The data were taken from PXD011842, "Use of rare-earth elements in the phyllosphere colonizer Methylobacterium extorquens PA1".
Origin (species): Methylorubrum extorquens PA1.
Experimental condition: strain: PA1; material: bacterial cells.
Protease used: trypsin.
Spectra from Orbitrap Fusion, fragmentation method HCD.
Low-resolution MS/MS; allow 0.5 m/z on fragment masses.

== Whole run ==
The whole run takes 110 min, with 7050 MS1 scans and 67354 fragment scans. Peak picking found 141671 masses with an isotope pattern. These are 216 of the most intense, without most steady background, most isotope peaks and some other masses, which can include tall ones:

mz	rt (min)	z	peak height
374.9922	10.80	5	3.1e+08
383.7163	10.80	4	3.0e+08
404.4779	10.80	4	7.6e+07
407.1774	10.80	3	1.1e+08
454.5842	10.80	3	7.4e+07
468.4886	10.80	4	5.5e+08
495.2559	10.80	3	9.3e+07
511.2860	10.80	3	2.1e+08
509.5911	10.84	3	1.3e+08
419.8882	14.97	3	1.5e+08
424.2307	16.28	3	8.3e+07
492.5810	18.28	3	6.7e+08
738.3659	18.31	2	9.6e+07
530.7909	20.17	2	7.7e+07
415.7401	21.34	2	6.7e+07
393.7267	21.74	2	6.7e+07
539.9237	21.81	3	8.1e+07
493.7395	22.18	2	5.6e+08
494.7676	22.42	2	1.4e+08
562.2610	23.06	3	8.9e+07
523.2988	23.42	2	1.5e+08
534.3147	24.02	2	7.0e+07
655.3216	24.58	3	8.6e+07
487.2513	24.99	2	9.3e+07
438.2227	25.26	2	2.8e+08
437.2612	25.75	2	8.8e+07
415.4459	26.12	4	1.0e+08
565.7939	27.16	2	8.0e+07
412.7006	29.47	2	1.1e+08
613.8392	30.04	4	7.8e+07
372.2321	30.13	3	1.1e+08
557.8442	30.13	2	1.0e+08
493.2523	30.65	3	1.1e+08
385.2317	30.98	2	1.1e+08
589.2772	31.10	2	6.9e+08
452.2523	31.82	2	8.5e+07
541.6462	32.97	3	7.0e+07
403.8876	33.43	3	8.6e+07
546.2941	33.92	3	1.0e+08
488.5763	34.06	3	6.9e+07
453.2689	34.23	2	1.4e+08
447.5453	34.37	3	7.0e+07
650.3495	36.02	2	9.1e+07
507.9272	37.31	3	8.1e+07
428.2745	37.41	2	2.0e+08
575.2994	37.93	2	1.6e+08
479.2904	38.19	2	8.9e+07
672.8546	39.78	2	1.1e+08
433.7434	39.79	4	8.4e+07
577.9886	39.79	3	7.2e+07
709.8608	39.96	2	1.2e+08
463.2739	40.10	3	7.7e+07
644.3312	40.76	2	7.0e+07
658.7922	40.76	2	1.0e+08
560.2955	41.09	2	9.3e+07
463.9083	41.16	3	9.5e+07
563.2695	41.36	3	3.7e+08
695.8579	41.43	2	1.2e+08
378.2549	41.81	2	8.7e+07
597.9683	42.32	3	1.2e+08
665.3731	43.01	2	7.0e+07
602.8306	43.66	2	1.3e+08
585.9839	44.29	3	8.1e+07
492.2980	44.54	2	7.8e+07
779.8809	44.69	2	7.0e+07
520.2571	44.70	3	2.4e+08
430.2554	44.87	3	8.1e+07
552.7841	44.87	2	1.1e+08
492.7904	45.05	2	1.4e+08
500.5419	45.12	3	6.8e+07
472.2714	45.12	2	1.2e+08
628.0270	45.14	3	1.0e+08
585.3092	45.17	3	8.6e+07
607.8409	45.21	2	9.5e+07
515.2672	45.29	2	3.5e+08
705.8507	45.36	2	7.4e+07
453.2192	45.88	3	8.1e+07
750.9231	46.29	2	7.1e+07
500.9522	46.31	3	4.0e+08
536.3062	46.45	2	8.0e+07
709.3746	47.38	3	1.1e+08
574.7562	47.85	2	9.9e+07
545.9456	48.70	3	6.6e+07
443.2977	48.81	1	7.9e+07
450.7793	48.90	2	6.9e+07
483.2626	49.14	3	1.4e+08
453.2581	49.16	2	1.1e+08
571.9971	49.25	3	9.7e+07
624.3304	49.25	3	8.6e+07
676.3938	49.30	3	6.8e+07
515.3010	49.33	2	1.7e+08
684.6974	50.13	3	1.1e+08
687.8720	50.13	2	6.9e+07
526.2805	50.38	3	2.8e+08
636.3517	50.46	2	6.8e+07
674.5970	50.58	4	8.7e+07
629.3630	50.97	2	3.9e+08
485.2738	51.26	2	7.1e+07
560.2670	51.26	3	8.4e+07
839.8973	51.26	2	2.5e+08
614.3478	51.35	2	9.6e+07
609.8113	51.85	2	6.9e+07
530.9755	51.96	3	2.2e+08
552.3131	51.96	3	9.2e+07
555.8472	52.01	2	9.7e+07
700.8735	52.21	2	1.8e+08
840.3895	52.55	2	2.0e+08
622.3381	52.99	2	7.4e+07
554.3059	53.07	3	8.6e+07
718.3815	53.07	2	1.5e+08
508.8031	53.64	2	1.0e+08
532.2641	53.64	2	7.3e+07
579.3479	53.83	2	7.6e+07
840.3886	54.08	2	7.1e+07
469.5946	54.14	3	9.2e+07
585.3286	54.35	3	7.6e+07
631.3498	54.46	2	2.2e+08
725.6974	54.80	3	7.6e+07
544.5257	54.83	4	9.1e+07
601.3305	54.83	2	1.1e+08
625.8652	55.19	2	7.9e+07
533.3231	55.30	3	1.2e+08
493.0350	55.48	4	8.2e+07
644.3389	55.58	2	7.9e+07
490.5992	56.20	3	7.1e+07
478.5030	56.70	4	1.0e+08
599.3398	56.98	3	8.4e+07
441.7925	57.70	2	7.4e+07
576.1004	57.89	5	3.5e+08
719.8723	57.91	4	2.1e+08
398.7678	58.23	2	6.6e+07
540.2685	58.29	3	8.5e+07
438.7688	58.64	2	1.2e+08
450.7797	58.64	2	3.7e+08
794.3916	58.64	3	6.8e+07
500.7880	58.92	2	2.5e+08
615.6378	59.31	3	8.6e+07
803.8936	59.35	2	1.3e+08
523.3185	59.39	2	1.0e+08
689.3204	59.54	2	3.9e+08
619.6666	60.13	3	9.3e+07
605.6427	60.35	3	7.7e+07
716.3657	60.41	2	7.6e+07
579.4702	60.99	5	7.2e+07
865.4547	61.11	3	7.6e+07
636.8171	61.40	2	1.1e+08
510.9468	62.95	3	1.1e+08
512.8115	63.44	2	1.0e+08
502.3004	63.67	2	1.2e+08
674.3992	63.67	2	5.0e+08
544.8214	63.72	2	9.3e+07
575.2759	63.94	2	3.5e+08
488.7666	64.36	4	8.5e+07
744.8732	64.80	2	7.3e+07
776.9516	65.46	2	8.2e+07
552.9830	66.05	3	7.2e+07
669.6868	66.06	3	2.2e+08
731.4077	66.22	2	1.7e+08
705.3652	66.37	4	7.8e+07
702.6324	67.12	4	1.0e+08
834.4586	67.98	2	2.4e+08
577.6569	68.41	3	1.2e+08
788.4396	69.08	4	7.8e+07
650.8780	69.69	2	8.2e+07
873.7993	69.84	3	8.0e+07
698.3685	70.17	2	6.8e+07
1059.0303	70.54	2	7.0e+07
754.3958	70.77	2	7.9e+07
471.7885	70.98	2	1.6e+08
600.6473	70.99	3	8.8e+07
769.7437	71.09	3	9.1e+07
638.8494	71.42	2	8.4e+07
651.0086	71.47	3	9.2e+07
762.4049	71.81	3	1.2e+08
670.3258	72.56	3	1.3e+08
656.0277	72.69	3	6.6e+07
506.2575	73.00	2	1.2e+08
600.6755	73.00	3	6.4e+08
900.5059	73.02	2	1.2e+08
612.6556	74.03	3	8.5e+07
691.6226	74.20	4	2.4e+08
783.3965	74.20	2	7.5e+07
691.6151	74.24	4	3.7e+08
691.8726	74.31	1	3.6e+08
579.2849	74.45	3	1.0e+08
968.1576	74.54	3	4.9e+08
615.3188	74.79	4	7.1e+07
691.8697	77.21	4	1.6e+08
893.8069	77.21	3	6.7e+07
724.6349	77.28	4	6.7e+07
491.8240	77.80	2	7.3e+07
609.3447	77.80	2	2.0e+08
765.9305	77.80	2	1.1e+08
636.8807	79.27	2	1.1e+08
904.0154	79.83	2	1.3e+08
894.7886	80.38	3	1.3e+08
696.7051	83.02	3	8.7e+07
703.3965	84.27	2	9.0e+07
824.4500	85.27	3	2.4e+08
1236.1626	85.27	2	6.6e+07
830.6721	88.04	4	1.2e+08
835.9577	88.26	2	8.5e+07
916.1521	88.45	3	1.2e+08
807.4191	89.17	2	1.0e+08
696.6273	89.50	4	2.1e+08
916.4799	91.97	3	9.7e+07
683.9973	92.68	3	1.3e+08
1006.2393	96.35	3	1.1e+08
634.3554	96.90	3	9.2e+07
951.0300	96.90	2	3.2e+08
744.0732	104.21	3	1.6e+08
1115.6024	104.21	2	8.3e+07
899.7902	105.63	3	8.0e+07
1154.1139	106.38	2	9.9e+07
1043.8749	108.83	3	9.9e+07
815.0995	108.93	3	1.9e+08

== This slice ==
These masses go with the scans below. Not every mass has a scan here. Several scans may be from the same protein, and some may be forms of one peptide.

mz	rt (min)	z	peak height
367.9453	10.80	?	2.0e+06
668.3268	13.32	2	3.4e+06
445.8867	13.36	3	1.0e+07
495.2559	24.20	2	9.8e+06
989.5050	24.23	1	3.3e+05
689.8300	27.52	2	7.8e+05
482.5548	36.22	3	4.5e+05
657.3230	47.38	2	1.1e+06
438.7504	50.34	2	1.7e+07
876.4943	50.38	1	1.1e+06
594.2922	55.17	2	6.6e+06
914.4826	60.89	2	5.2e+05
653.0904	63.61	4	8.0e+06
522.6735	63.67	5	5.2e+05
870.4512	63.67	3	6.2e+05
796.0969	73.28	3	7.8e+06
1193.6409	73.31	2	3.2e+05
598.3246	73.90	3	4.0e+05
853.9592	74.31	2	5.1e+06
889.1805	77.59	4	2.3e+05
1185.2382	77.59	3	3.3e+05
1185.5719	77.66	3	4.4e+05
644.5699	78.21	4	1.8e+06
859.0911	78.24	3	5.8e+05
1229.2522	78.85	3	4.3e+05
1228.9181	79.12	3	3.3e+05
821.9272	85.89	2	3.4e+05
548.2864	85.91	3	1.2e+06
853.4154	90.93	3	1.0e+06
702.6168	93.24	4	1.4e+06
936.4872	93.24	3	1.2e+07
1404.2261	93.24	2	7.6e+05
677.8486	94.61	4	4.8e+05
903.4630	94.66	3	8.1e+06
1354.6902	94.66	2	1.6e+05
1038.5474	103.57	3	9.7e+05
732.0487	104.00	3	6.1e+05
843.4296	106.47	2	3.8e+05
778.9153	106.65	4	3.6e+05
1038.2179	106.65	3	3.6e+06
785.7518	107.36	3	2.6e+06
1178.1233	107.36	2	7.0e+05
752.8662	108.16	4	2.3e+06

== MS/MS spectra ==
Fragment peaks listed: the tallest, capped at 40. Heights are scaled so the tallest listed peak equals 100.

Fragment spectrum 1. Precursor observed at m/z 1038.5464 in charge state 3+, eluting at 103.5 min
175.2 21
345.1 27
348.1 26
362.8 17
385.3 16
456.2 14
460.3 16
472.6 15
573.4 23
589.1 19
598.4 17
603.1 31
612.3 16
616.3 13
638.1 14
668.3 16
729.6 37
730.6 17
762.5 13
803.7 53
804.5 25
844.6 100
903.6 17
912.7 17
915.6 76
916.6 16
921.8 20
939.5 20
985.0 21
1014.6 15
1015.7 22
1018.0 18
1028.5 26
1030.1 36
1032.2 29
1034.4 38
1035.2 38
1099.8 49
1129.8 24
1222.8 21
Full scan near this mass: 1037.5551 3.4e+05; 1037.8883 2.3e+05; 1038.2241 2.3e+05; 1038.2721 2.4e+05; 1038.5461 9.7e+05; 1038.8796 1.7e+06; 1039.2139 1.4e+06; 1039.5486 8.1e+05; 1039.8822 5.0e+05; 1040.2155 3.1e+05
Ions assigned: 175.2 = y1 +R; 460.3 = y4 +DAV; 573.4 = y5 +L; 729.6 = y7 +GV; 844.6 = y8 +N(deam); 915.6 = y9 +A; 1099.8 = y11 +AI; 1222.8 = b11; 762.5 = b14++ +LMG; 903.6 = b8-H2O; 612.3 = b11++ or b6-H2O; 730.6 = y7 isotope; 916.6 = y9 isotope
Matches:
1) VSVTENKYTSILMGTVQYAIAN(deam)GVLDAVR, probability 0.90
Source protein: Formaldehyde-activating enzyme (KEC54_17400, A0AAX3W9U8, Methylorubrum extorquens)

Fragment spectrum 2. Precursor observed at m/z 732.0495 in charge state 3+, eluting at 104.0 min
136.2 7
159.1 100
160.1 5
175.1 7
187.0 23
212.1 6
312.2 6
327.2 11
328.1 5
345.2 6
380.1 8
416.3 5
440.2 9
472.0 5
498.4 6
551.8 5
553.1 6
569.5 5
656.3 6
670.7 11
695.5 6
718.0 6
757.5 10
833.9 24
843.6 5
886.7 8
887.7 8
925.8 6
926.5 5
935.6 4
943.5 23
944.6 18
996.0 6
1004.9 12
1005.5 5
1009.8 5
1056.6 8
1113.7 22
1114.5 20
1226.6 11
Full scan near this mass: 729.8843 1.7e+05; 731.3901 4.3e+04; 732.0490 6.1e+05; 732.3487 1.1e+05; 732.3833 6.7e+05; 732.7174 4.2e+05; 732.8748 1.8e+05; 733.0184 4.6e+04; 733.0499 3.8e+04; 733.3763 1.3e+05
Ions assigned: 175.1 = y1 +R; 312.2 = y2 +H; 498.4 = y3 +W; 569.5 = y4 +A; 656.3 = y5 +S; 757.5 = y6 +T; 886.7 = y7 +E; 943.5 = y8 +G; 1056.6 = y9 +L; 1113.7 = y10 +G; 1226.6 = y11 +L; 670.7 = y12++ +L; 833.9 = y14++ +YY; 925.8 = y16++ +AI; 1004.9 = y18++ +GT; 187.0 = b2 +SV; 345.2 = b4 +GT; 416.3 = b5 +A; 926.5 = y8-NH3; 327.2 = b4-H2O; 136.2 = Y immonium; 159.1 = W immonium; 944.6 = y8 isotope
Matches:
1) SVGTAIYYLLGLGETSAWHR, probability 0.99
Source protein: Cupin domain-containing protein (KEC54_26045, A0AAX3WG62, Methylorubrum extorquens)

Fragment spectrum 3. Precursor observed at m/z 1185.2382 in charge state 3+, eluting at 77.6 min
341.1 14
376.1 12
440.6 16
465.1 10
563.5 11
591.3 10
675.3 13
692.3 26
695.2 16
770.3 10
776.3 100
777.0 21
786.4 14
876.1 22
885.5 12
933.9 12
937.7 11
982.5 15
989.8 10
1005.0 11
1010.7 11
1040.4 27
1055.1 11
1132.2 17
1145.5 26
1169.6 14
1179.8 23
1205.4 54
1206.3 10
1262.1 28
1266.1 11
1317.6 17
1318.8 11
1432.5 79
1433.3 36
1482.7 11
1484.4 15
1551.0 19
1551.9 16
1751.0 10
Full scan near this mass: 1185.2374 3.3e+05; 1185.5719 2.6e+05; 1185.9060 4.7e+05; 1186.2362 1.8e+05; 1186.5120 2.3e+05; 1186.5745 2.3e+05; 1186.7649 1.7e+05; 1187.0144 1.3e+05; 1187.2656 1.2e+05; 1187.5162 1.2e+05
Ions assigned: 786.4 = y8; 885.5 = y9 +V; 1551.0 = y16; 776.3 = y16++; 989.8 = y20++; 1040.4 = y21++ +T; 1205.4 = y24++ +SDQ; 1262.1 = y25++ +I; 1482.7 = y29++; 376.1 = b3 +MDE; 591.3 = b5 +SQ; 692.3 = b6 +T; 1145.5 = b10; 1484.4 = b29++; 675.3 = b6-NH3; 982.5 = y10-H2O or y29-H2O+++; 1551.9 = y16 isotope
Matches:
1) MDESQTPDQISDQTLDAKPPVGEADVAAGLAEVR, probability 0.90
Source protein: Pyridoxal phosphate homeostasis protein (KEC54_09070, A0AAX3WN76, Methylorubrum extorquens)

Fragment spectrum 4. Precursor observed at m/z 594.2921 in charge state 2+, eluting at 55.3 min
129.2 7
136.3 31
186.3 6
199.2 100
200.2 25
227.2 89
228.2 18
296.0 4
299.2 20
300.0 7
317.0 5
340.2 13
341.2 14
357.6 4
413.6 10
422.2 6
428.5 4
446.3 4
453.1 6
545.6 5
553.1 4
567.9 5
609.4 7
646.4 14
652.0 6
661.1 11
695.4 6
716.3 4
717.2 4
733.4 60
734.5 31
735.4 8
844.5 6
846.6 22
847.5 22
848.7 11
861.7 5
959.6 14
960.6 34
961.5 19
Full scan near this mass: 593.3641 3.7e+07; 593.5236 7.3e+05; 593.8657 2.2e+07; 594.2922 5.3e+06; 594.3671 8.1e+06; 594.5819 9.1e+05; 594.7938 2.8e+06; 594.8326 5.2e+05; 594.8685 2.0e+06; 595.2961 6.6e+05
Ions assigned: 317.0 = y3 +GKI; 733.4 = y7; 716.3 = y7-NH3; 844.5 = y8-NH3; 422.2 = y8-H2O++; 299.2 = a2 or y3-H2O; 734.5 = y7 isotope
Matches:
1) YYQMGIDGKI, probability 0.40
2) YYQMGLDGKI, probability 0.40
The I/L forms fit the peaks equally well.
Source protein: Formaldehyde-activating enzyme (KEC54_17400, A0AAX3W9U8, Methylorubrum extorquens), if the peptide is right

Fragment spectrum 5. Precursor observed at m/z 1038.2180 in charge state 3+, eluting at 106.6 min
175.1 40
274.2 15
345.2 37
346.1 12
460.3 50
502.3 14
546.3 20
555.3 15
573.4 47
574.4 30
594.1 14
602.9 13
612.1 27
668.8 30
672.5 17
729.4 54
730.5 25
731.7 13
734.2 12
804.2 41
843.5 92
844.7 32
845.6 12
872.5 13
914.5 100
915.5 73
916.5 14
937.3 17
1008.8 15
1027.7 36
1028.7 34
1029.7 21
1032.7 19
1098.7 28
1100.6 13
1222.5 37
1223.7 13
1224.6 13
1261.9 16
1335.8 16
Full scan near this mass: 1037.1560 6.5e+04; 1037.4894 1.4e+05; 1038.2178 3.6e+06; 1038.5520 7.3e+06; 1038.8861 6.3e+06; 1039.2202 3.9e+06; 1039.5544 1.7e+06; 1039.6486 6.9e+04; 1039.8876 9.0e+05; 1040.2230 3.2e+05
Relative to scan 1, the neutral mass is about 0.99 Da lighter. Recurring here: that scan's b11, y1, y4, y5 and y7.
Ions assigned: 175.1 = y1 +R; 274.2 = y2 +V; 345.2 = y3 +A; 460.3 = y4 +D; 573.4 = y5 +L; 672.5 = y6 +V; 729.4 = y7 +G; 843.5 = y8 +N; 914.5 = y9 +A; 1027.7 = y10 +I; 1098.7 = y11 +A; 1222.5 = b11; 1335.8 = b12 +L; 668.8 = b12++; 734.2 = b13++ +M; 804.2 = b15-H2O++; 555.3 = b10++ or y5-H2O; 612.1 = b11++ or b6-H2O; 937.3 = y18-H2O++ or y26-H2O+++; 1261.9 = y12 or b24-H2O++; 1032.7 = precursor-H2O+++; 730.5 = y7 isotope; 844.7 = y8 isotope; 915.5 = y9 isotope
Matches:
1) VSVTENKYTSILMGTVQYAIANGVLDAVR, probability 0.99
Source protein: Formaldehyde-activating enzyme (KEC54_17400, A0AAX3W9U8, Methylorubrum extorquens)

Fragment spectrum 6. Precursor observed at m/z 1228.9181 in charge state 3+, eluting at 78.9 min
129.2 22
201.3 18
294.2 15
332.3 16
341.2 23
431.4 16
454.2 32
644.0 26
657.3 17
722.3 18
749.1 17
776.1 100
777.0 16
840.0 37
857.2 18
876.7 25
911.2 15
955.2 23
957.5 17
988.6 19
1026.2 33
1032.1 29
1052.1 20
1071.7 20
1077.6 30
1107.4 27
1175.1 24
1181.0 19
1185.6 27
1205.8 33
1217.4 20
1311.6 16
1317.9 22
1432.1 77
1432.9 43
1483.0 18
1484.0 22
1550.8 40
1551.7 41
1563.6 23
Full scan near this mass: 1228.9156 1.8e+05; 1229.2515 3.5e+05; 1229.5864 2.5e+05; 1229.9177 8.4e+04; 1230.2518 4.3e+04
Relative to scan 3, the neutral mass is about 131.04 Da heavier. Shared peaks include scan 3's y16 and y16++. Shifted by that mass: that scan's b5 to 722.3 (b6 here).
Ions assigned: 294.2 = y5++; 1071.7 = y11; 1550.8 = y16; 776.1 = y16++; 840.0 = y17++ +K; 1432.1 = y28++; 955.2 = y28+++; 988.6 = y29+++ +T; 1185.6 = y34+++; 722.3 = b6; 911.2 = b16++; 1107.4 = b20-H2O++; 1551.7 = y16 isotope
Matches:
1) MMDESQTPDQISDQTLDAKPPVGEADVAAGLAEVR, probability 0.60
Source protein: Pyridoxal phosphate homeostasis protein (KEC54_09070, A0AAX3WN76, Methylorubrum extorquens), if the peptide is right

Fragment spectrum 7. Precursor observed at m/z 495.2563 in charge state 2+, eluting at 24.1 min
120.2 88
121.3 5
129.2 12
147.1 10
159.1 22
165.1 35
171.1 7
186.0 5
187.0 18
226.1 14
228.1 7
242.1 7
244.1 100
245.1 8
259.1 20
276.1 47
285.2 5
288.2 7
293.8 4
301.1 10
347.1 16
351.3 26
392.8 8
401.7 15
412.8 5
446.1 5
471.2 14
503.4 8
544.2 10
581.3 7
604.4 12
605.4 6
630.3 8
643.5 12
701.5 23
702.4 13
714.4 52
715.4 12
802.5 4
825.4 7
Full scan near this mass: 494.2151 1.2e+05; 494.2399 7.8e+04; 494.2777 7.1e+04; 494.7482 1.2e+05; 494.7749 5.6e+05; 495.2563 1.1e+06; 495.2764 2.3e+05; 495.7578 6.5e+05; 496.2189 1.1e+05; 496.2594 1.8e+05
Ions assigned: 147.1 = y1 +K; 244.1 = y2 +P; 544.2 = y5 +NAD; 643.5 = y6 +V; 714.4 = y7 +A; 276.1 = b2 +FQ; 347.1 = b3 +A; 446.1 = b4 +V; 226.1 = y2-H2O; 412.8 = y8-H2O++; 259.1 = b2-NH3; 715.4 = y7 isotope
Matches:
1) FQAVNADPK, probability 0.99
Source protein: DUF2059 domain-containing protein (BK022_15545, A0A1S1NYZ1, Methylorubrum extorquens)

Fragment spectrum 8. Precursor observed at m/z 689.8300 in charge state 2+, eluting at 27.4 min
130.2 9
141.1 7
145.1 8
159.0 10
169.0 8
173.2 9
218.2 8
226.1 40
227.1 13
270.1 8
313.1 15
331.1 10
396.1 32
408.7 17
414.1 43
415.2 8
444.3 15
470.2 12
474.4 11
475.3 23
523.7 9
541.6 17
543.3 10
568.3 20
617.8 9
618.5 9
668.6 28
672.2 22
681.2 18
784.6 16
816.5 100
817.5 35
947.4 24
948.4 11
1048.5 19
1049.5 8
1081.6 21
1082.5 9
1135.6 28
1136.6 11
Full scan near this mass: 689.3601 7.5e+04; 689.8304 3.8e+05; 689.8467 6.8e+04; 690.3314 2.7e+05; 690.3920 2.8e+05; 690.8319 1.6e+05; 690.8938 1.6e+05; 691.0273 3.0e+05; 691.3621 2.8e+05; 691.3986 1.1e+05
Ions assigned: 475.3 = y4; 816.5 = y7 +PED; 408.7 = y7++; 947.4 = y8 +M; 474.4 = y8++; 1048.5 = y9 +T; 1135.6 = y10 +S; 568.3 = y10++; 617.8 = y11++ +V; 145.1 = b1 +(carb)-T; 331.1 = b3 +VS; 226.1 = b2-H2O; 313.1 = b3-H2O; 414.1 = b4-H2O; 415.2 = b4-H2O isotope; 817.5 = y7 isotope; 948.4 = y8 isotope; 1049.5 = y9 isotope; 1136.6 = y10 isotope
Matches:
1) (carb)-TVSTMPEDKAEK, probability 0.90
Source protein: DUF2059 domain-containing protein (BK022_15545, A0A1S1NYZ1, Methylorubrum extorquens)

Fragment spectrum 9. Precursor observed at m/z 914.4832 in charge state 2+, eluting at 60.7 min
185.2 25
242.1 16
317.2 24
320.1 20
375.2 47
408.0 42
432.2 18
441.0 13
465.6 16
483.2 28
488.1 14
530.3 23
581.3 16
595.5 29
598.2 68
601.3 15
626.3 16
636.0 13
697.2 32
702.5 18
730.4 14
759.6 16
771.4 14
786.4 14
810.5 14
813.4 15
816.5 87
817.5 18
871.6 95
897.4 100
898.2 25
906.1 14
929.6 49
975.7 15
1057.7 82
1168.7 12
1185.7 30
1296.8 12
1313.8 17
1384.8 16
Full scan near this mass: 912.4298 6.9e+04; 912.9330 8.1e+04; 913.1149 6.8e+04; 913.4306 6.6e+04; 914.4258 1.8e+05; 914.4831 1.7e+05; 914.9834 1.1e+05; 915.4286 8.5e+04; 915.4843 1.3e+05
Ions assigned: 375.2 = y3 +AER; 601.3 = y5 +LL; 702.5 = y6 +T; 759.6 = y7 +G; 816.5 = y8 +G; 929.6 = y9 +L; 465.6 = y9++; 1057.7 = y11 +GA; 1185.7 = y12 +Q; 1313.8 = y13 +Q; 1384.8 = y14 +A; 185.2 = b2 +LA; 242.1 = b3 +G; 771.4 = b8; 1168.7 = y12-NH3; 1296.8 = y13-NH3; 626.3 = b7-NH3; 810.5 = b9-H2O; 817.5 = y8 isotope
Matches:
1) LAGSDAQQGALGGTLLAER, probability 0.99
Source protein: Branched-chain amino acid ABC transporter substrate-binding protein (KEC54_06025, A0AAX3WKA1, Methylorubrum extorquens)

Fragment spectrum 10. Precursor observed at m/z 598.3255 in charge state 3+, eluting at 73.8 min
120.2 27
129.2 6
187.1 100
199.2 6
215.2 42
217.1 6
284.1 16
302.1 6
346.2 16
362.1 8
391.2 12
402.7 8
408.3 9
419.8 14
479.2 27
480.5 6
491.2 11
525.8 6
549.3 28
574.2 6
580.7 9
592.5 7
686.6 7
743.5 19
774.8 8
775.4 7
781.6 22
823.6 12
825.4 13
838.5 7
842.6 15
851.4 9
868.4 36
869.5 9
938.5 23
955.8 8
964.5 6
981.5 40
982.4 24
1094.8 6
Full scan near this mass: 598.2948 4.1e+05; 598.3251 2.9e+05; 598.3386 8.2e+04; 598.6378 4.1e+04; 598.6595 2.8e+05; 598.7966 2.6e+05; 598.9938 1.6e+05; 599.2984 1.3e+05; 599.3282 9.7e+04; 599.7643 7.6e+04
Ions assigned: 743.5 = y7; 842.6 = y8 +V; 955.8 = y9 +L; 402.7 = y11+++ +LH; 774.8 = y14++ +DVE; 823.6 = y15++ +P; 549.3 = y15+++; 838.5 = b7; 419.8 = b7++; 525.8 = b9++ +LV; 129.2 = y1-H2O; 825.4 = y8-NH3; 938.5 = y9-NH3; 217.1 = a2; 592.5 = precursor-H2O+++; 120.2 = F immonium
Matches:
1) FPDVELHLVGPLQSNK, probability 0.90
Source protein: Pyridoxal phosphate homeostasis protein (KEC54_09070, A0AAX3WN76, Methylorubrum extorquens)

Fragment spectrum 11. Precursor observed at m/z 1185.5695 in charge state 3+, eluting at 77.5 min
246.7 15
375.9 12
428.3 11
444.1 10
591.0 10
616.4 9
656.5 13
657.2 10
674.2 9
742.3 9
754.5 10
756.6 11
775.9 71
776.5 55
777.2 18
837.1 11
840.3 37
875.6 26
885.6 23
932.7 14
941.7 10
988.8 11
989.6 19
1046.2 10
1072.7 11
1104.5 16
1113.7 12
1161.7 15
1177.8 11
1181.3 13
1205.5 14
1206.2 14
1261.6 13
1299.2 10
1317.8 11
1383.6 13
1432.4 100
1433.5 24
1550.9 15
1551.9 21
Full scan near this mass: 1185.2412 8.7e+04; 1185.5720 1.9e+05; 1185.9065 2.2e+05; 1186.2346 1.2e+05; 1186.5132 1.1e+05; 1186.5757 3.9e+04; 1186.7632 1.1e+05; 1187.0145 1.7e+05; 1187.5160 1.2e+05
Ions assigned: 885.6 = y9; 1550.9 = y16; 775.9 = y16++; 840.3 = y17++ +K; 875.6 = y18++ +A; 989.6 = y20++ +LD; 1104.5 = y22++ +QT; 1161.7 = y23++ +D; 1261.6 = y25++ +IS; 1383.6 = y27++ +DQ(deam); 1432.4 = y28++ +P; 375.9 = b3 +MDE; 591.0 = b5 +SQ; 1177.8 = b22++; 674.2 = b6-H2O; 1205.5 = y24++ or a11
Matches:
1) MDESQTPDQ(deam)ISDQTLDAKPPVGEADVAAGLAEVR, probability 0.35
Source protein: Pyridoxal phosphate homeostasis protein (KEC54_09070, A0AAX3WN76, Methylorubrum extorquens), if the peptide is right

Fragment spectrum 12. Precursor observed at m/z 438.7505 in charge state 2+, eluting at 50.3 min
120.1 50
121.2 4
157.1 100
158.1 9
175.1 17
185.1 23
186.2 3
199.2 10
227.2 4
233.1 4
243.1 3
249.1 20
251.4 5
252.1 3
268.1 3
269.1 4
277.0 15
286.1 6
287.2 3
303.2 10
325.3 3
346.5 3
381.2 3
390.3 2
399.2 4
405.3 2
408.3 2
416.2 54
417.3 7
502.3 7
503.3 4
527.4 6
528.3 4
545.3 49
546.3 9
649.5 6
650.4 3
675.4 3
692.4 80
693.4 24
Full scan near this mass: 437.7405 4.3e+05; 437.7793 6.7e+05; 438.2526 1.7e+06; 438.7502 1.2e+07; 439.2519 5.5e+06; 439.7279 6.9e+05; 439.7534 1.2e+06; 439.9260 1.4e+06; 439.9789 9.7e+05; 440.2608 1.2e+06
Ions assigned: 175.1 = y1 +R; 303.2 = y2 +Q; 416.2 = y3 +I; 545.3 = y4 +E; 692.4 = y5 +F; 185.1 = b2 +AL; 286.1 = y2-NH3; 399.2 = y3-NH3; 675.4 = y5-NH3; 157.1 = a2; 120.1 = F immonium; 417.3 = y3 isotope; 546.3 = y4 isotope; 693.4 = y5 isotope
Matches:
1) ALFEIQR, probability 0.99
Source protein: Formaldehyde-activating enzyme (KEC54_17400, A0AAX3W9U8, Methylorubrum extorquens)

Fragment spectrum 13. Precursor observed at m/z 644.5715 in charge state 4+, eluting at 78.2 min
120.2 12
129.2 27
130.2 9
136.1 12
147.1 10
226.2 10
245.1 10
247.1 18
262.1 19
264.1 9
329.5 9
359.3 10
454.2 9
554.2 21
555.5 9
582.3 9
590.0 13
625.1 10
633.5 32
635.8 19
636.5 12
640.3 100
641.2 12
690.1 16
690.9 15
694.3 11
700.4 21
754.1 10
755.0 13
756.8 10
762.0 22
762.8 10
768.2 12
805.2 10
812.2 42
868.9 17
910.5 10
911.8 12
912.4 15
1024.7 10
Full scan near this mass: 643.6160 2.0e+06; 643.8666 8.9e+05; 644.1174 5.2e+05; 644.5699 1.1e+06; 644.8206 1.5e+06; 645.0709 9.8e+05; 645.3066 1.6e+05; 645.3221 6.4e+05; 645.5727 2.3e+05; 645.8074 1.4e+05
Ions assigned: 147.1 = y1 +K; 262.1 = y2 +D; 554.2 = y4 +YE; 910.5 = y7 +DKI; 633.5 = y10++ +NQL; 690.1 = y11++ +L; 812.2 = y13++ +DE; 868.9 = y14++ +L; 912.4 = y15++ +S; 700.4 = y17+++ +KF; 245.1 = y2-NH3; 264.1 = a2; 640.3 = precursor-H2O++++; 120.2 = F immonium; 136.1 = Y immonium
Matches:
1) QYADKFSLDELNQLDKIYEDK, probability 0.99
Source protein: DUF2059 domain-containing protein (BK022_15545, A0A1S1NYZ1, Methylorubrum extorquens)

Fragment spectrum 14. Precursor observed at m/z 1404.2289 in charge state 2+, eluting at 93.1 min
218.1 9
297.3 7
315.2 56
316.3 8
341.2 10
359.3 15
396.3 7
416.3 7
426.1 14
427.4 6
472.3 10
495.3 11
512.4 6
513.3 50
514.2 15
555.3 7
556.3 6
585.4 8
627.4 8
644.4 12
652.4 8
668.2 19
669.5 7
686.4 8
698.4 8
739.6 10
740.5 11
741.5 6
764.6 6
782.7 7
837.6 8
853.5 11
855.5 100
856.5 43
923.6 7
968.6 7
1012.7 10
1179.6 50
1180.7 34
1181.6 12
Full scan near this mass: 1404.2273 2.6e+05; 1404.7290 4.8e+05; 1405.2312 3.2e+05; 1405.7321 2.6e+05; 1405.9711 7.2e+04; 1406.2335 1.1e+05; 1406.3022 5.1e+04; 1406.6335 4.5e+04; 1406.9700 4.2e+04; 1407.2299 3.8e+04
Ions assigned: 218.1 = y2 +AK; 315.2 = y3 +P; 416.3 = y4 +T; 513.3 = y5 +P; 644.4 = y6 +M; 855.5 = y9 +PGG; 968.6 = y10 +L; 1179.6 = y13 +PGG; 341.2 = b3 +LLN; 472.3 = b4 +M; 585.4 = b5 +L; 686.4 = b6 +T; 1012.7 = b10; 297.3 = y3-H2O; 495.3 = y5-H2O; 627.4 = y6-NH3; 740.5 = y8-H2O; 669.5 = b6-NH3; 853.5 = b8-NH3; 923.6 = b9-H2O; 514.2 = y5 isotope; 856.5 = y9 isotope; 1180.7 = y13 isotope
Matches:
1) LLNMLTLAAASDQTGGAPGGLPGGMPTPAK, probability 0.90
Source protein: DUF2059 domain-containing protein (BK022_15545, A0A1S1NYZ1, Methylorubrum extorquens)

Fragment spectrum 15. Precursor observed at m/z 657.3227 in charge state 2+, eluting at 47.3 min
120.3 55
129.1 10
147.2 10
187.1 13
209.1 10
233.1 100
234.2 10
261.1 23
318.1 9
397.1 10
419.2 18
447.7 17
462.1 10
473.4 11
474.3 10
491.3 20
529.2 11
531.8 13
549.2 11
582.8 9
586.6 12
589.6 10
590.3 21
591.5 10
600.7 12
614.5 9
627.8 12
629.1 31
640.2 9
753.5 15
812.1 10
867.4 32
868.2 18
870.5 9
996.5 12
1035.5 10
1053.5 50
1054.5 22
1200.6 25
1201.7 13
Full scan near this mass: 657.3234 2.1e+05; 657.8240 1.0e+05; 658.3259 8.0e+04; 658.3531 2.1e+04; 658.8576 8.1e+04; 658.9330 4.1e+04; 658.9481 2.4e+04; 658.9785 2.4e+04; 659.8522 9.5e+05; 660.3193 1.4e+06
Ions assigned: 147.2 = y1 +K; 234.2 = y2 +S; 491.3 = y4 +QE; 590.3 = y5 +V; 867.4 = y7 +NY; 996.5 = y8 +E; 1053.5 = y9 +G; 1200.6 = y10 +F; 600.7 = y10++; 261.1 = b2 +IF; 318.1 = b3 +G; 129.1 = y1-H2O; 1035.5 = y9-H2O; 233.1 = a2; 419.2 = a4; 120.3 = F immonium; 1054.5 = y9 isotope; 1201.7 = y10 isotope
Matches:
1) IFGENYVQESK, probability 0.50
2) LFGENYVQESK, probability 0.50
The I/L forms fit the peaks equally well.
Source protein: Pyridoxal phosphate homeostasis protein (KEC54_09070, A0AAX3WN76, Methylorubrum extorquens)

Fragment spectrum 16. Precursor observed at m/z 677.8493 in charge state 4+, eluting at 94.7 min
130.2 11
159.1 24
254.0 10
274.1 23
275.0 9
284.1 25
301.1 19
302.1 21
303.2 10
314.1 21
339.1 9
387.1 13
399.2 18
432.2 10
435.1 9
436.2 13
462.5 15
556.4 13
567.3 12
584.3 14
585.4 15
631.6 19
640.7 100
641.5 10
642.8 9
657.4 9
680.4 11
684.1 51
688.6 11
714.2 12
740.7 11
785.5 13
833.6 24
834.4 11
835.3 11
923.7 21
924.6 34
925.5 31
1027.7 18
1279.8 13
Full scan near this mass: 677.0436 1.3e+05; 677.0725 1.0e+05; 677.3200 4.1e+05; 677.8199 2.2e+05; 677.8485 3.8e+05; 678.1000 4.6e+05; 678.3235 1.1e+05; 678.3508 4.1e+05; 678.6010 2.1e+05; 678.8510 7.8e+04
Ions assigned: 399.2 = y3 +DHK; 585.4 = y5 +SV; 714.2 = y6 +E; 785.5 = y7 +A; 1279.8 = y12; 640.7 = y12++; 684.1 = y13++ +S; 740.7 = y14++ +L; 833.6 = y15++ +W; 301.1 = b3 +AND; 584.3 = b6 +LGI; 130.2 = y1-NH3; 680.4 = b7-NH3; 284.1 = y2 or b3-NH3; 556.4 = a6 or y15+++; 567.3 = b6-NH3 or y5-H2O; 159.1 = W immonium
Matches:
1) ANDLGIIC(cam)SVWLSPGVIQAESVDHK, probability 0.90
Source protein: Formaldehyde-activating enzyme (KEC54_17400, A0AAX3W9U8, Methylorubrum extorquens)

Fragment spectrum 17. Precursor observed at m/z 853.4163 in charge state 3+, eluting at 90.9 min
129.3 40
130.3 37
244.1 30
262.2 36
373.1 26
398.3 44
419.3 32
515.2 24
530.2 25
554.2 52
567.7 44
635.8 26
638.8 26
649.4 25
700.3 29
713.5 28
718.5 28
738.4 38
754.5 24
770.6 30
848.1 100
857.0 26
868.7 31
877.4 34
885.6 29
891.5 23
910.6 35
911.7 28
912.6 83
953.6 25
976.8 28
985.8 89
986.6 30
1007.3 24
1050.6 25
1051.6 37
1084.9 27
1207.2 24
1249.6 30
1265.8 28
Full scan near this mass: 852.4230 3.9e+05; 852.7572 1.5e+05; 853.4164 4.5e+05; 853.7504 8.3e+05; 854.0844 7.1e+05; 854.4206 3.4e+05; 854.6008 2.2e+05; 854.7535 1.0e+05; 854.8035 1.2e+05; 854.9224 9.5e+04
Against scan 13, the neutral mass is about 17.03 Da lighter. The peaks in common include scan 13's y2, y4, y7, y14++ and y17+++.
Ions assigned: 262.2 = y2 +DK; 554.2 = y4 +YE; 398.3 = y6++ +KI; 910.6 = y7 +D; 1265.8 = y10 +NQL; 754.5 = y12++ +EL; 868.7 = y14++ +LD; 985.8 = y16++ +FS; 700.3 = y17+++ +K; 738.4 = y18+++ +D; 1051.6 = b9; 1084.9 = b18++; 373.1 = y3-H2O; 649.4 = y5-H2O; 976.8 = y16-H2O++; 718.5 = b6-H2O; 638.8 = b11-H2O++ or b11-NH3++
Matches:
1) (pyro)-QYADKFSLDELNQLDKIYEDK, probability 0.99
Source protein: DUF2059 domain-containing protein (BK022_15545, A0A1S1NYZ1, Methylorubrum extorquens)

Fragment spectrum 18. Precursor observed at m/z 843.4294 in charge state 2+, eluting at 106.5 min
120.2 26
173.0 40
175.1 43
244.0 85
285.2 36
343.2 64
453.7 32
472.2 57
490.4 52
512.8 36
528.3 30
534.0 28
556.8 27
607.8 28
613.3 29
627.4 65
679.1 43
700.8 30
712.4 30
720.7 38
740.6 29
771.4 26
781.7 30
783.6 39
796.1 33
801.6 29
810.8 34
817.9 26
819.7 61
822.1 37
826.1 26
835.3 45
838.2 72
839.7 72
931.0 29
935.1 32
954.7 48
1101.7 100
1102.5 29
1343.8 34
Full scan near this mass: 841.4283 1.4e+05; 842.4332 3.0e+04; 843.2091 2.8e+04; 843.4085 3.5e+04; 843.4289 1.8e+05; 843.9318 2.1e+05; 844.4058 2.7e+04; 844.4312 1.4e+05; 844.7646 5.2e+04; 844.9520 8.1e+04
Ions assigned: 175.1 = y1 +R; 490.4 = y4 +SLD; 627.4 = y5 +H; 740.6 = y6 +I; 839.7 = y7 +V; 954.7 = y8 +D; 1101.7 = y9 +F; 607.8 = y10++ +L; 1343.8 = y11 +E; 173.0 = b1 +(carb)-E; 244.0 = b2 +A; 343.2 = b3 +V; 472.2 = b4 +E; 835.3 = precursor-NH3++; 120.2 = F immonium; 1102.5 = y9 isotope
Matches:
1) (carb)-EAVELFDVIHSLDR, probability 0.90
Source protein: Pyridoxal phosphate homeostasis protein (KEC54_09070, A0AAX3WN76, Methylorubrum extorquens)

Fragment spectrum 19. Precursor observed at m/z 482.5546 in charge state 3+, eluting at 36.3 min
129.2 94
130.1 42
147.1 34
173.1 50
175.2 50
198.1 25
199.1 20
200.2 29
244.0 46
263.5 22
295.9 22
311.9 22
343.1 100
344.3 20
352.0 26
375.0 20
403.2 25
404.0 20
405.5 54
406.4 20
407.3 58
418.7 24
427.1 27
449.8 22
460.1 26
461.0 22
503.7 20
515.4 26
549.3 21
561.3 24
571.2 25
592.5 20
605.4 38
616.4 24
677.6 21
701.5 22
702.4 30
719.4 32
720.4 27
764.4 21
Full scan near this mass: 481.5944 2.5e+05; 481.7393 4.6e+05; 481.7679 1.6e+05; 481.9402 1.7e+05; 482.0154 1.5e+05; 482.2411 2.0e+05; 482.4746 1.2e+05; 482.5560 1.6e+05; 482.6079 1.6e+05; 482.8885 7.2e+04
Ions assigned: no assignments
Matches: none found

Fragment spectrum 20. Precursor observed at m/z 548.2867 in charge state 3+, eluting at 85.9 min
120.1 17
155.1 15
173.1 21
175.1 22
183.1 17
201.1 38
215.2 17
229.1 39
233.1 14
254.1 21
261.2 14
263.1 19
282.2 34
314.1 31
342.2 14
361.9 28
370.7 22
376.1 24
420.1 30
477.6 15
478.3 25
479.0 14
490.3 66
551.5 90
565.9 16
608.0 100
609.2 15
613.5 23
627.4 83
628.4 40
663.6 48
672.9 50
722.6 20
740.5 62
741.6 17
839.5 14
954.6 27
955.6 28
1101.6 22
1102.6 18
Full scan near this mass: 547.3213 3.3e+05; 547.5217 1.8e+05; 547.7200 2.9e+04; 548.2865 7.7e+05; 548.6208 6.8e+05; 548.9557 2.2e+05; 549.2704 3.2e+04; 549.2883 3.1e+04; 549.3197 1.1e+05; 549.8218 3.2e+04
Compared with scan 18, this peptide measures about 43.01 Da lighter. Shared peaks include scan 18's y1, y4, y5, y6, y7, y8, y9 and y10++. Moved by the same mass: that scan's b2 to 201.1.
Ions assigned: 175.1 = y1 +R; 490.3 = y4 +SLD; 627.4 = y5 +H; 314.1 = y5++; 740.5 = y6 +I; 370.7 = y6++; 839.5 = y7 +V; 954.6 = y8 +D; 477.6 = y8++; 1101.6 = y9 +F; 551.5 = y9++; 608.0 = y10++ +L; 201.1 = b2 +EA; 215.2 = b4++ +VE; 183.1 = b2-H2O; 282.2 = b3-H2O; 173.1 = a2; 120.1 = F immonium; 628.4 = y5 isotope; 741.6 = y6 isotope; 1102.6 = y9 isotope
Matches:
1) EAVELFDVIHSLDR, probability 0.99
Source protein: Pyridoxal phosphate homeostasis protein (KEC54_09070, A0AAX3WN76, Methylorubrum extorquens)

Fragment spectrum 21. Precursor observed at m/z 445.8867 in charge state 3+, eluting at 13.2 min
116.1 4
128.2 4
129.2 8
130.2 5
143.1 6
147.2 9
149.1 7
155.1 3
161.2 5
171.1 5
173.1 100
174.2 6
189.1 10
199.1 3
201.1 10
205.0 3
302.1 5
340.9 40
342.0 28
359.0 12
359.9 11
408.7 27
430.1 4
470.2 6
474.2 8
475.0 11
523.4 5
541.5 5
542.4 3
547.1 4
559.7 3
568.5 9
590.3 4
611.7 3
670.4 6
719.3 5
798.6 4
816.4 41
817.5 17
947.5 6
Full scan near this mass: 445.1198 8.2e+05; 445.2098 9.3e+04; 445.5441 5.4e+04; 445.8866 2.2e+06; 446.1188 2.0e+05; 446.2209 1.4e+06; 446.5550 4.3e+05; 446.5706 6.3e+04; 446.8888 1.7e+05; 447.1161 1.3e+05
Compared with scan 8, this peptide measures about 43.01 Da lighter. Shared peaks include scan 8's y7, y7++, y8, y8++ and y10++.
Ions assigned: 147.2 = y1 +K; 590.3 = y5; 719.3 = y6 +E; 816.4 = y7 +P; 408.7 = y7++; 947.5 = y8 +M; 474.2 = y8++; 568.5 = y10++ +ST; 201.1 = b2 +TV; 129.2 = y1-H2O; 173.1 = a2; 817.5 = y7 isotope
Matches:
1) TVSTMPEDKAEK, probability 0.99
Source protein: DUF2059 domain-containing protein (BK022_15545, A0A1S1NYZ1, Methylorubrum extorquens)

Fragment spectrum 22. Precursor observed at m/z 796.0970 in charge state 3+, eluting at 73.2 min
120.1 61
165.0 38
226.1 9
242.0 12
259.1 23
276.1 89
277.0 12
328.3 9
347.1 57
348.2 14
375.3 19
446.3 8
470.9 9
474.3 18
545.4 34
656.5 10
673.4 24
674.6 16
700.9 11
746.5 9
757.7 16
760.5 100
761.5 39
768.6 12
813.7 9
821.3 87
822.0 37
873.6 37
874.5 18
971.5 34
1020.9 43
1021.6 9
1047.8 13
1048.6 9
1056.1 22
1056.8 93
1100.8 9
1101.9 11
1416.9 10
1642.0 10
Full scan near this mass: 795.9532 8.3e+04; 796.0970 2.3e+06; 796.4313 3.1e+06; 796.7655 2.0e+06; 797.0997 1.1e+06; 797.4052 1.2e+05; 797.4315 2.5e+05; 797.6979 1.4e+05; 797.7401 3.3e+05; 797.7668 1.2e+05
Ions assigned: 375.3 = y3 +VTR; 474.3 = y4 +V; 545.4 = y5 +A; 673.4 = y6 +Q; 760.5 = y7 +S; 873.6 = y8 +L; 1100.8 = y10 +NL; 821.3 = y15++; 1020.9 = y19++; 347.1 = b3 +FQA; 446.3 = b4 +V; 746.5 = b7 +NAD; 971.5 = b9 +PK; 700.9 = b13++; 757.7 = b14++ +L; 259.1 = b2-NH3 or y2-NH3; 276.1 = b2 or y2; 1056.1 = y20++ or b20++; 120.1 = F immonium; 761.5 = y7 isotope; 874.5 = y8 isotope
Matches:
1) FQAVNADPKSEVNLLSQAVVTR, probability 0.99
Source protein: DUF2059 domain-containing protein (BK022_15545, A0A1S1NYZ1, Methylorubrum extorquens)

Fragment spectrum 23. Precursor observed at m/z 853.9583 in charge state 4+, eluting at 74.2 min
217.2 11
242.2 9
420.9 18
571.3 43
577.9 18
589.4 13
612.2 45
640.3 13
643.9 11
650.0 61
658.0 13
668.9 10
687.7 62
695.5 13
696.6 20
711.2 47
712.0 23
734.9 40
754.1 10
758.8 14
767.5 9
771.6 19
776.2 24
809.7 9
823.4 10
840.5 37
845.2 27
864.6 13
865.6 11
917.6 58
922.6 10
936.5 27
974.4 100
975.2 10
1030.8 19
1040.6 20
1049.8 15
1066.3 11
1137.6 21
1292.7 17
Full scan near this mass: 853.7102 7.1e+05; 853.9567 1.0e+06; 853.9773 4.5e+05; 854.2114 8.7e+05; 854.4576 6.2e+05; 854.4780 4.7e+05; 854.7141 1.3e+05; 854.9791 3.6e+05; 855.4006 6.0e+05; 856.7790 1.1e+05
Ions assigned: no assignments
Matches: no peptide assigned

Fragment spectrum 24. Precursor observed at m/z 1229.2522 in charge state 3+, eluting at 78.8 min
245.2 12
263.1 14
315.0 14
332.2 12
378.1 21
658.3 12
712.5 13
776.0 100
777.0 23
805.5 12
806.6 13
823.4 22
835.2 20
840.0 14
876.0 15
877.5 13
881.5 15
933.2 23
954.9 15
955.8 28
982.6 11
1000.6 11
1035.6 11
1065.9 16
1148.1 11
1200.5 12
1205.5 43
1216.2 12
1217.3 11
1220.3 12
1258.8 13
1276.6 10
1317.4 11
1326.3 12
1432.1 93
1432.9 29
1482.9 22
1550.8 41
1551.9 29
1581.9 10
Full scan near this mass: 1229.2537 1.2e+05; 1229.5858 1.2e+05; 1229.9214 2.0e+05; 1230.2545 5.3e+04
Ions assigned: 1000.6 = y10; 1200.5 = y12 +EA; 1550.8 = y16; 776.0 = y16++; 840.0 = y17++ +K; 933.2 = y19++ +DA; 1205.5 = y24++; 1432.1 = y28++; 954.9 = y28+++; 263.1 = b2 +MM; 378.1 = b3 +D; 823.4 = b7; 1035.6 = b9 +PD; 1276.6 = b11 +QI; 245.2 = b2-H2O; 982.6 = y10-H2O or y29-H2O+++; 1551.9 = y16 isotope
Matches:
1) MMDESQTPDQISDQTLDAKPPVGEADVAAGLAEVR at M+1, probability 0.85
Source protein: Pyridoxal phosphate homeostasis protein (KEC54_09070, A0AAX3WN76, Methylorubrum extorquens)

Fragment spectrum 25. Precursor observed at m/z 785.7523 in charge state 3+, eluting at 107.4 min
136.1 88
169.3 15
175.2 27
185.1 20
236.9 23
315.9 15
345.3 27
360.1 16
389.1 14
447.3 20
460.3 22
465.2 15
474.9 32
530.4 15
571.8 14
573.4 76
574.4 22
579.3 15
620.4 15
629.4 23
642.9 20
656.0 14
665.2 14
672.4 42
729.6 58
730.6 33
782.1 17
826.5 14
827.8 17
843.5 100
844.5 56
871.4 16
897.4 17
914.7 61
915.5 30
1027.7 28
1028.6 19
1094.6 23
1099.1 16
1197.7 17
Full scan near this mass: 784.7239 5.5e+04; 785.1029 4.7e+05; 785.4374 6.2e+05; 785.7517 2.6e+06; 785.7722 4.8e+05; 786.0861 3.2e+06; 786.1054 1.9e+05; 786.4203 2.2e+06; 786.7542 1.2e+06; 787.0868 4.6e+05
Relative to scan 5, the neutral mass is about 757.40 Da lighter. Recurring here: that scan's y3, y4, y5, y6, y7, y8, y9 and y10. Shifted by that mass: scan 5's b11 to 465.2 (b4 here).
Ions assigned: 175.2 = y1 +R; 345.3 = y3 +AV; 460.3 = y4 +D; 573.4 = y5 +L; 672.4 = y6 +V; 729.6 = y7 +G; 843.5 = y8 +N; 914.7 = y9 +A; 1027.7 = y10 +I; 465.2 = b4; 1094.6 = b10; 629.4 = b11++ +Y; 665.2 = b12++ +A; 826.5 = y8-NH3; 447.3 = b4-H2O; 620.4 = b11-H2O++; 656.0 = b12-H2O++; 136.1 = Y immonium; 574.4 = y5 isotope; 730.6 = y7 isotope; 844.5 = y8 isotope; 915.5 = y9 isotope; 1028.6 = y10 isotope
Matches:
1) YTSILMGTVQYAIANGVLDAVR, probability 0.99
Source protein: Formaldehyde-activating enzyme (KEC54_17400, A0AAX3W9U8, Methylorubrum extorquens)

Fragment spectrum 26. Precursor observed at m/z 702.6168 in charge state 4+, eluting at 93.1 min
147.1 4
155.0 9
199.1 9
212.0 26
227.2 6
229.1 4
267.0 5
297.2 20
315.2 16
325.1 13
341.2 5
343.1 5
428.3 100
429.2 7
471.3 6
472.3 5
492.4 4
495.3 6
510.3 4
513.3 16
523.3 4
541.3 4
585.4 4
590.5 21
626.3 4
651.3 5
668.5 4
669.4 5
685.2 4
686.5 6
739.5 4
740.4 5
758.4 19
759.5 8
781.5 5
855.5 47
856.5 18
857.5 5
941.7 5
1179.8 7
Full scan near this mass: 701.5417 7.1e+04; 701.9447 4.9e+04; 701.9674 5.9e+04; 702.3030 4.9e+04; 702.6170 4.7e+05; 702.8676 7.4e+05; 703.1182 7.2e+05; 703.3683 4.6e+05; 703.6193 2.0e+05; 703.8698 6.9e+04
The same neutral mass as scan 14, at another charge and at about the same time. Shared peaks include scan 14's b3, b5, b6, y3, y5, y9 and y13.
Ions assigned: 147.1 = y1 +K; 315.2 = y3 +PA; 513.3 = y5 +PT; 758.4 = y8 +GGM; 855.5 = y9 +P; 428.3 = y9++; 1179.8 = y13; 590.5 = y13++; 227.2 = b2 +LL; 341.2 = b3 +N; 585.4 = b5 +ML; 686.5 = b6 +T; 941.7 = b9 +LAA; 297.2 = y3-H2O; 495.3 = y5-H2O; 740.4 = y8-H2O; 668.5 = b6-H2O; 669.4 = b6-NH3; 781.5 = b7-H2O; 199.1 = a2; 759.5 = y8 isotope; 856.5 = y9 isotope
Matches:
1) LLNMLTLAAASDQTGGAPGGLPGGMPTPAK, probability 0.90
Source protein: DUF2059 domain-containing protein (BK022_15545, A0A1S1NYZ1, Methylorubrum extorquens)

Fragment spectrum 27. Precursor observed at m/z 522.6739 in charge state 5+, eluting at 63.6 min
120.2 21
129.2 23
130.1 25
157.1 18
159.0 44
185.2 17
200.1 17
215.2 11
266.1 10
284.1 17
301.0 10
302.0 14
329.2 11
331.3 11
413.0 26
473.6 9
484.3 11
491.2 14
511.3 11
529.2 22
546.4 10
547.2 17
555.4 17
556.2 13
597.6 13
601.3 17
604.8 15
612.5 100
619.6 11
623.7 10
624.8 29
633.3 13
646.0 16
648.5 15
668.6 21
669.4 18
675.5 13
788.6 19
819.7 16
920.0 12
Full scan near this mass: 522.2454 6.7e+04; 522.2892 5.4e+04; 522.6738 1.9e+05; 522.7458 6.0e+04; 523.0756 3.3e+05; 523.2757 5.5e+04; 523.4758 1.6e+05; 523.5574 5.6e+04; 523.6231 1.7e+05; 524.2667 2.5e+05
Ions assigned: 284.1 = y2 +HK; 612.5 = y10++; 819.7 = y13++ +DWL; 920.0 = y15++ +SI; 200.1 = b2 +KA; 331.3 = b3 +M; 546.4 = b5 +TN; 675.5 = b6 +E; 129.2 = y1-H2O; 130.1 = y1-NH3; 266.1 = y2-H2O; 529.2 = b5-NH3; 159.0 = W immonium
Matches:
1) KAMTNEPSIDWLLENQDKIVHK, probability 0.99
Source protein: Formaldehyde-activating enzyme (KEC54_17400, A0AAX3W9U8, Methylorubrum extorquens)

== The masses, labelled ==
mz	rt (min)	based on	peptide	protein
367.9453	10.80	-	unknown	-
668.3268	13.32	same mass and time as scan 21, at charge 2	TVSTMPEDKAEK	DUF2059 domain-containing protein (A0A1S1NYZ1)
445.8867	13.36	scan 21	TVSTMPEDKAEK	DUF2059 domain-containing protein (A0A1S1NYZ1)
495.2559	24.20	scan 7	FQAVNADPK	DUF2059 domain-containing protein (A0A1S1NYZ1)
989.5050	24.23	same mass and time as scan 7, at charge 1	FQAVNADPK	DUF2059 domain-containing protein (A0A1S1NYZ1)
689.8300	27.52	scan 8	(carb)-TVSTMPEDKAEK	DUF2059 domain-containing protein (A0A1S1NYZ1)
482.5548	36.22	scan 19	unknown	-
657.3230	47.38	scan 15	IFGENYVQESK (I or L uncertain)	Pyridoxal phosphate homeostasis protein (A0AAX3WN76)
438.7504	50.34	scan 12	ALFEIQR	Formaldehyde-activating enzyme (A0AAX3W9U8)
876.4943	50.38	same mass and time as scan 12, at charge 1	ALFEIQR	Formaldehyde-activating enzyme (A0AAX3W9U8)
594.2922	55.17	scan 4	YYQMGIDGKI (only a guess)	Formaldehyde-activating enzyme (A0AAX3W9U8), if the peptide is right
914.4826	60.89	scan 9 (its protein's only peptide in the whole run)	LAGSDAQQGALGGTLLAER	Branched-chain amino acid ABC transporter substrate-binding protein (A0AAX3WKA1) (rests on one peptide)
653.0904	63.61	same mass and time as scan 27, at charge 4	KAMTNEPSIDWLLENQDKIVHK	Formaldehyde-activating enzyme (A0AAX3W9U8)
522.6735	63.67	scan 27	KAMTNEPSIDWLLENQDKIVHK	Formaldehyde-activating enzyme (A0AAX3W9U8)
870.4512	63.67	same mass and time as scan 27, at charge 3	KAMTNEPSIDWLLENQDKIVHK	Formaldehyde-activating enzyme (A0AAX3W9U8)
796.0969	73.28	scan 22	FQAVNADPKSEVNLLSQAVVTR	DUF2059 domain-containing protein (A0A1S1NYZ1)
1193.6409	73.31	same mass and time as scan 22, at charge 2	FQAVNADPKSEVNLLSQAVVTR	DUF2059 domain-containing protein (A0A1S1NYZ1)
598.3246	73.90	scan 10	FPDVELHLVGPLQSNK	Pyridoxal phosphate homeostasis protein (A0AAX3WN76)
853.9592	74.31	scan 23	unknown	-
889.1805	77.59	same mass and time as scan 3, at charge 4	MDESQTPDQISDQTLDAKPPVGEADVAAGLAEVR	Pyridoxal phosphate homeostasis protein (A0AAX3WN76)
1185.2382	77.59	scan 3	MDESQTPDQISDQTLDAKPPVGEADVAAGLAEVR	Pyridoxal phosphate homeostasis protein (A0AAX3WN76)
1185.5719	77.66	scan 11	MDESQTPDQ(deam)ISDQTLDAKPPVGEADVAAGLAEVR (only a guess)	Pyridoxal phosphate homeostasis protein (A0AAX3WN76), if the peptide is right
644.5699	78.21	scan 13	QYADKFSLDELNQLDKIYEDK	DUF2059 domain-containing protein (A0A1S1NYZ1)
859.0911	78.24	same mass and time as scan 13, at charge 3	QYADKFSLDELNQLDKIYEDK	DUF2059 domain-containing protein (A0A1S1NYZ1)
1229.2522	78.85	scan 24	MMDESQTPDQISDQTLDAKPPVGEADVAAGLAEVR at M+1	Pyridoxal phosphate homeostasis protein (A0AAX3WN76)
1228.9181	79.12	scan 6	MMDESQTPDQISDQTLDAKPPVGEADVAAGLAEVR (uncertain)	Pyridoxal phosphate homeostasis protein (A0AAX3WN76), if the peptide is right
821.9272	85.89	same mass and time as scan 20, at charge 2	EAVELFDVIHSLDR	Pyridoxal phosphate homeostasis protein (A0AAX3WN76)
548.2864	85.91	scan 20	EAVELFDVIHSLDR	Pyridoxal phosphate homeostasis protein (A0AAX3WN76)
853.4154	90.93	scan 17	(pyro)-QYADKFSLDELNQLDKIYEDK	DUF2059 domain-containing protein (A0A1S1NYZ1)
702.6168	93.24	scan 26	LLNMLTLAAASDQTGGAPGGLPGGMPTPAK	DUF2059 domain-containing protein (A0A1S1NYZ1)
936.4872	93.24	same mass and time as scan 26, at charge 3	LLNMLTLAAASDQTGGAPGGLPGGMPTPAK	DUF2059 domain-containing protein (A0A1S1NYZ1)
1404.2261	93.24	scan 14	LLNMLTLAAASDQTGGAPGGLPGGMPTPAK	DUF2059 domain-containing protein (A0A1S1NYZ1)
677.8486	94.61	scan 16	ANDLGIIC(cam)SVWLSPGVIQAESVDHK	Formaldehyde-activating enzyme (A0AAX3W9U8)
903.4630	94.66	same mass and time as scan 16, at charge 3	ANDLGIIC(cam)SVWLSPGVIQAESVDHK	Formaldehyde-activating enzyme (A0AAX3W9U8)
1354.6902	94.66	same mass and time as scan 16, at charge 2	ANDLGIIC(cam)SVWLSPGVIQAESVDHK	Formaldehyde-activating enzyme (A0AAX3W9U8)
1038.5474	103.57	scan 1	VSVTENKYTSILMGTVQYAIAN(deam)GVLDAVR	Formaldehyde-activating enzyme (A0AAX3W9U8)
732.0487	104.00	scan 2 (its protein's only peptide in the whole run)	SVGTAIYYLLGLGETSAWHR	Cupin domain-containing protein (A0AAX3WG62) (rests on one peptide)
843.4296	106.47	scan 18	(carb)-EAVELFDVIHSLDR	Pyridoxal phosphate homeostasis protein (A0AAX3WN76)
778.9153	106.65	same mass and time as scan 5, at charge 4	VSVTENKYTSILMGTVQYAIANGVLDAVR	Formaldehyde-activating enzyme (A0AAX3W9U8)
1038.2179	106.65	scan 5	VSVTENKYTSILMGTVQYAIANGVLDAVR	Formaldehyde-activating enzyme (A0AAX3W9U8)
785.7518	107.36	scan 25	YTSILMGTVQYAIANGVLDAVR	Formaldehyde-activating enzyme (A0AAX3W9U8)
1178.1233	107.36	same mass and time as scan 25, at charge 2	YTSILMGTVQYAIANGVLDAVR	Formaldehyde-activating enzyme (A0AAX3W9U8)
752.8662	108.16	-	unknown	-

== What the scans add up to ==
- Scans 1, 5, 12, 16, 25 and 27: 5 peptides of Formaldehyde-activating enzyme (KEC54_17400, A0AAX3W9U8, Methylorubrum extorquens). These scans cover residues 74-102, 111-142 and 151-172 of its 182 residues. Scan 4 may belong here too.
- Scans 3, 10, 15, 18, 20 and 24: 5 peptides of Pyridoxal phosphate homeostasis protein (KEC54_09070, A0AAX3WN76, Methylorubrum extorquens). These scans cover residues 1-35, 76-86, 96-111 and 114-127 of its 247 residues. Scans 6 and 11 may belong here too.
- Scans 7, 8, 13, 14, 17, 21, 22 and 26: 5 peptides of DUF2059 domain-containing protein (BK022_15545, A0A1S1NYZ1, Methylorubrum extorquens). These scans cover residues 55-66, 89-109 and 114-165 of its 165 residues.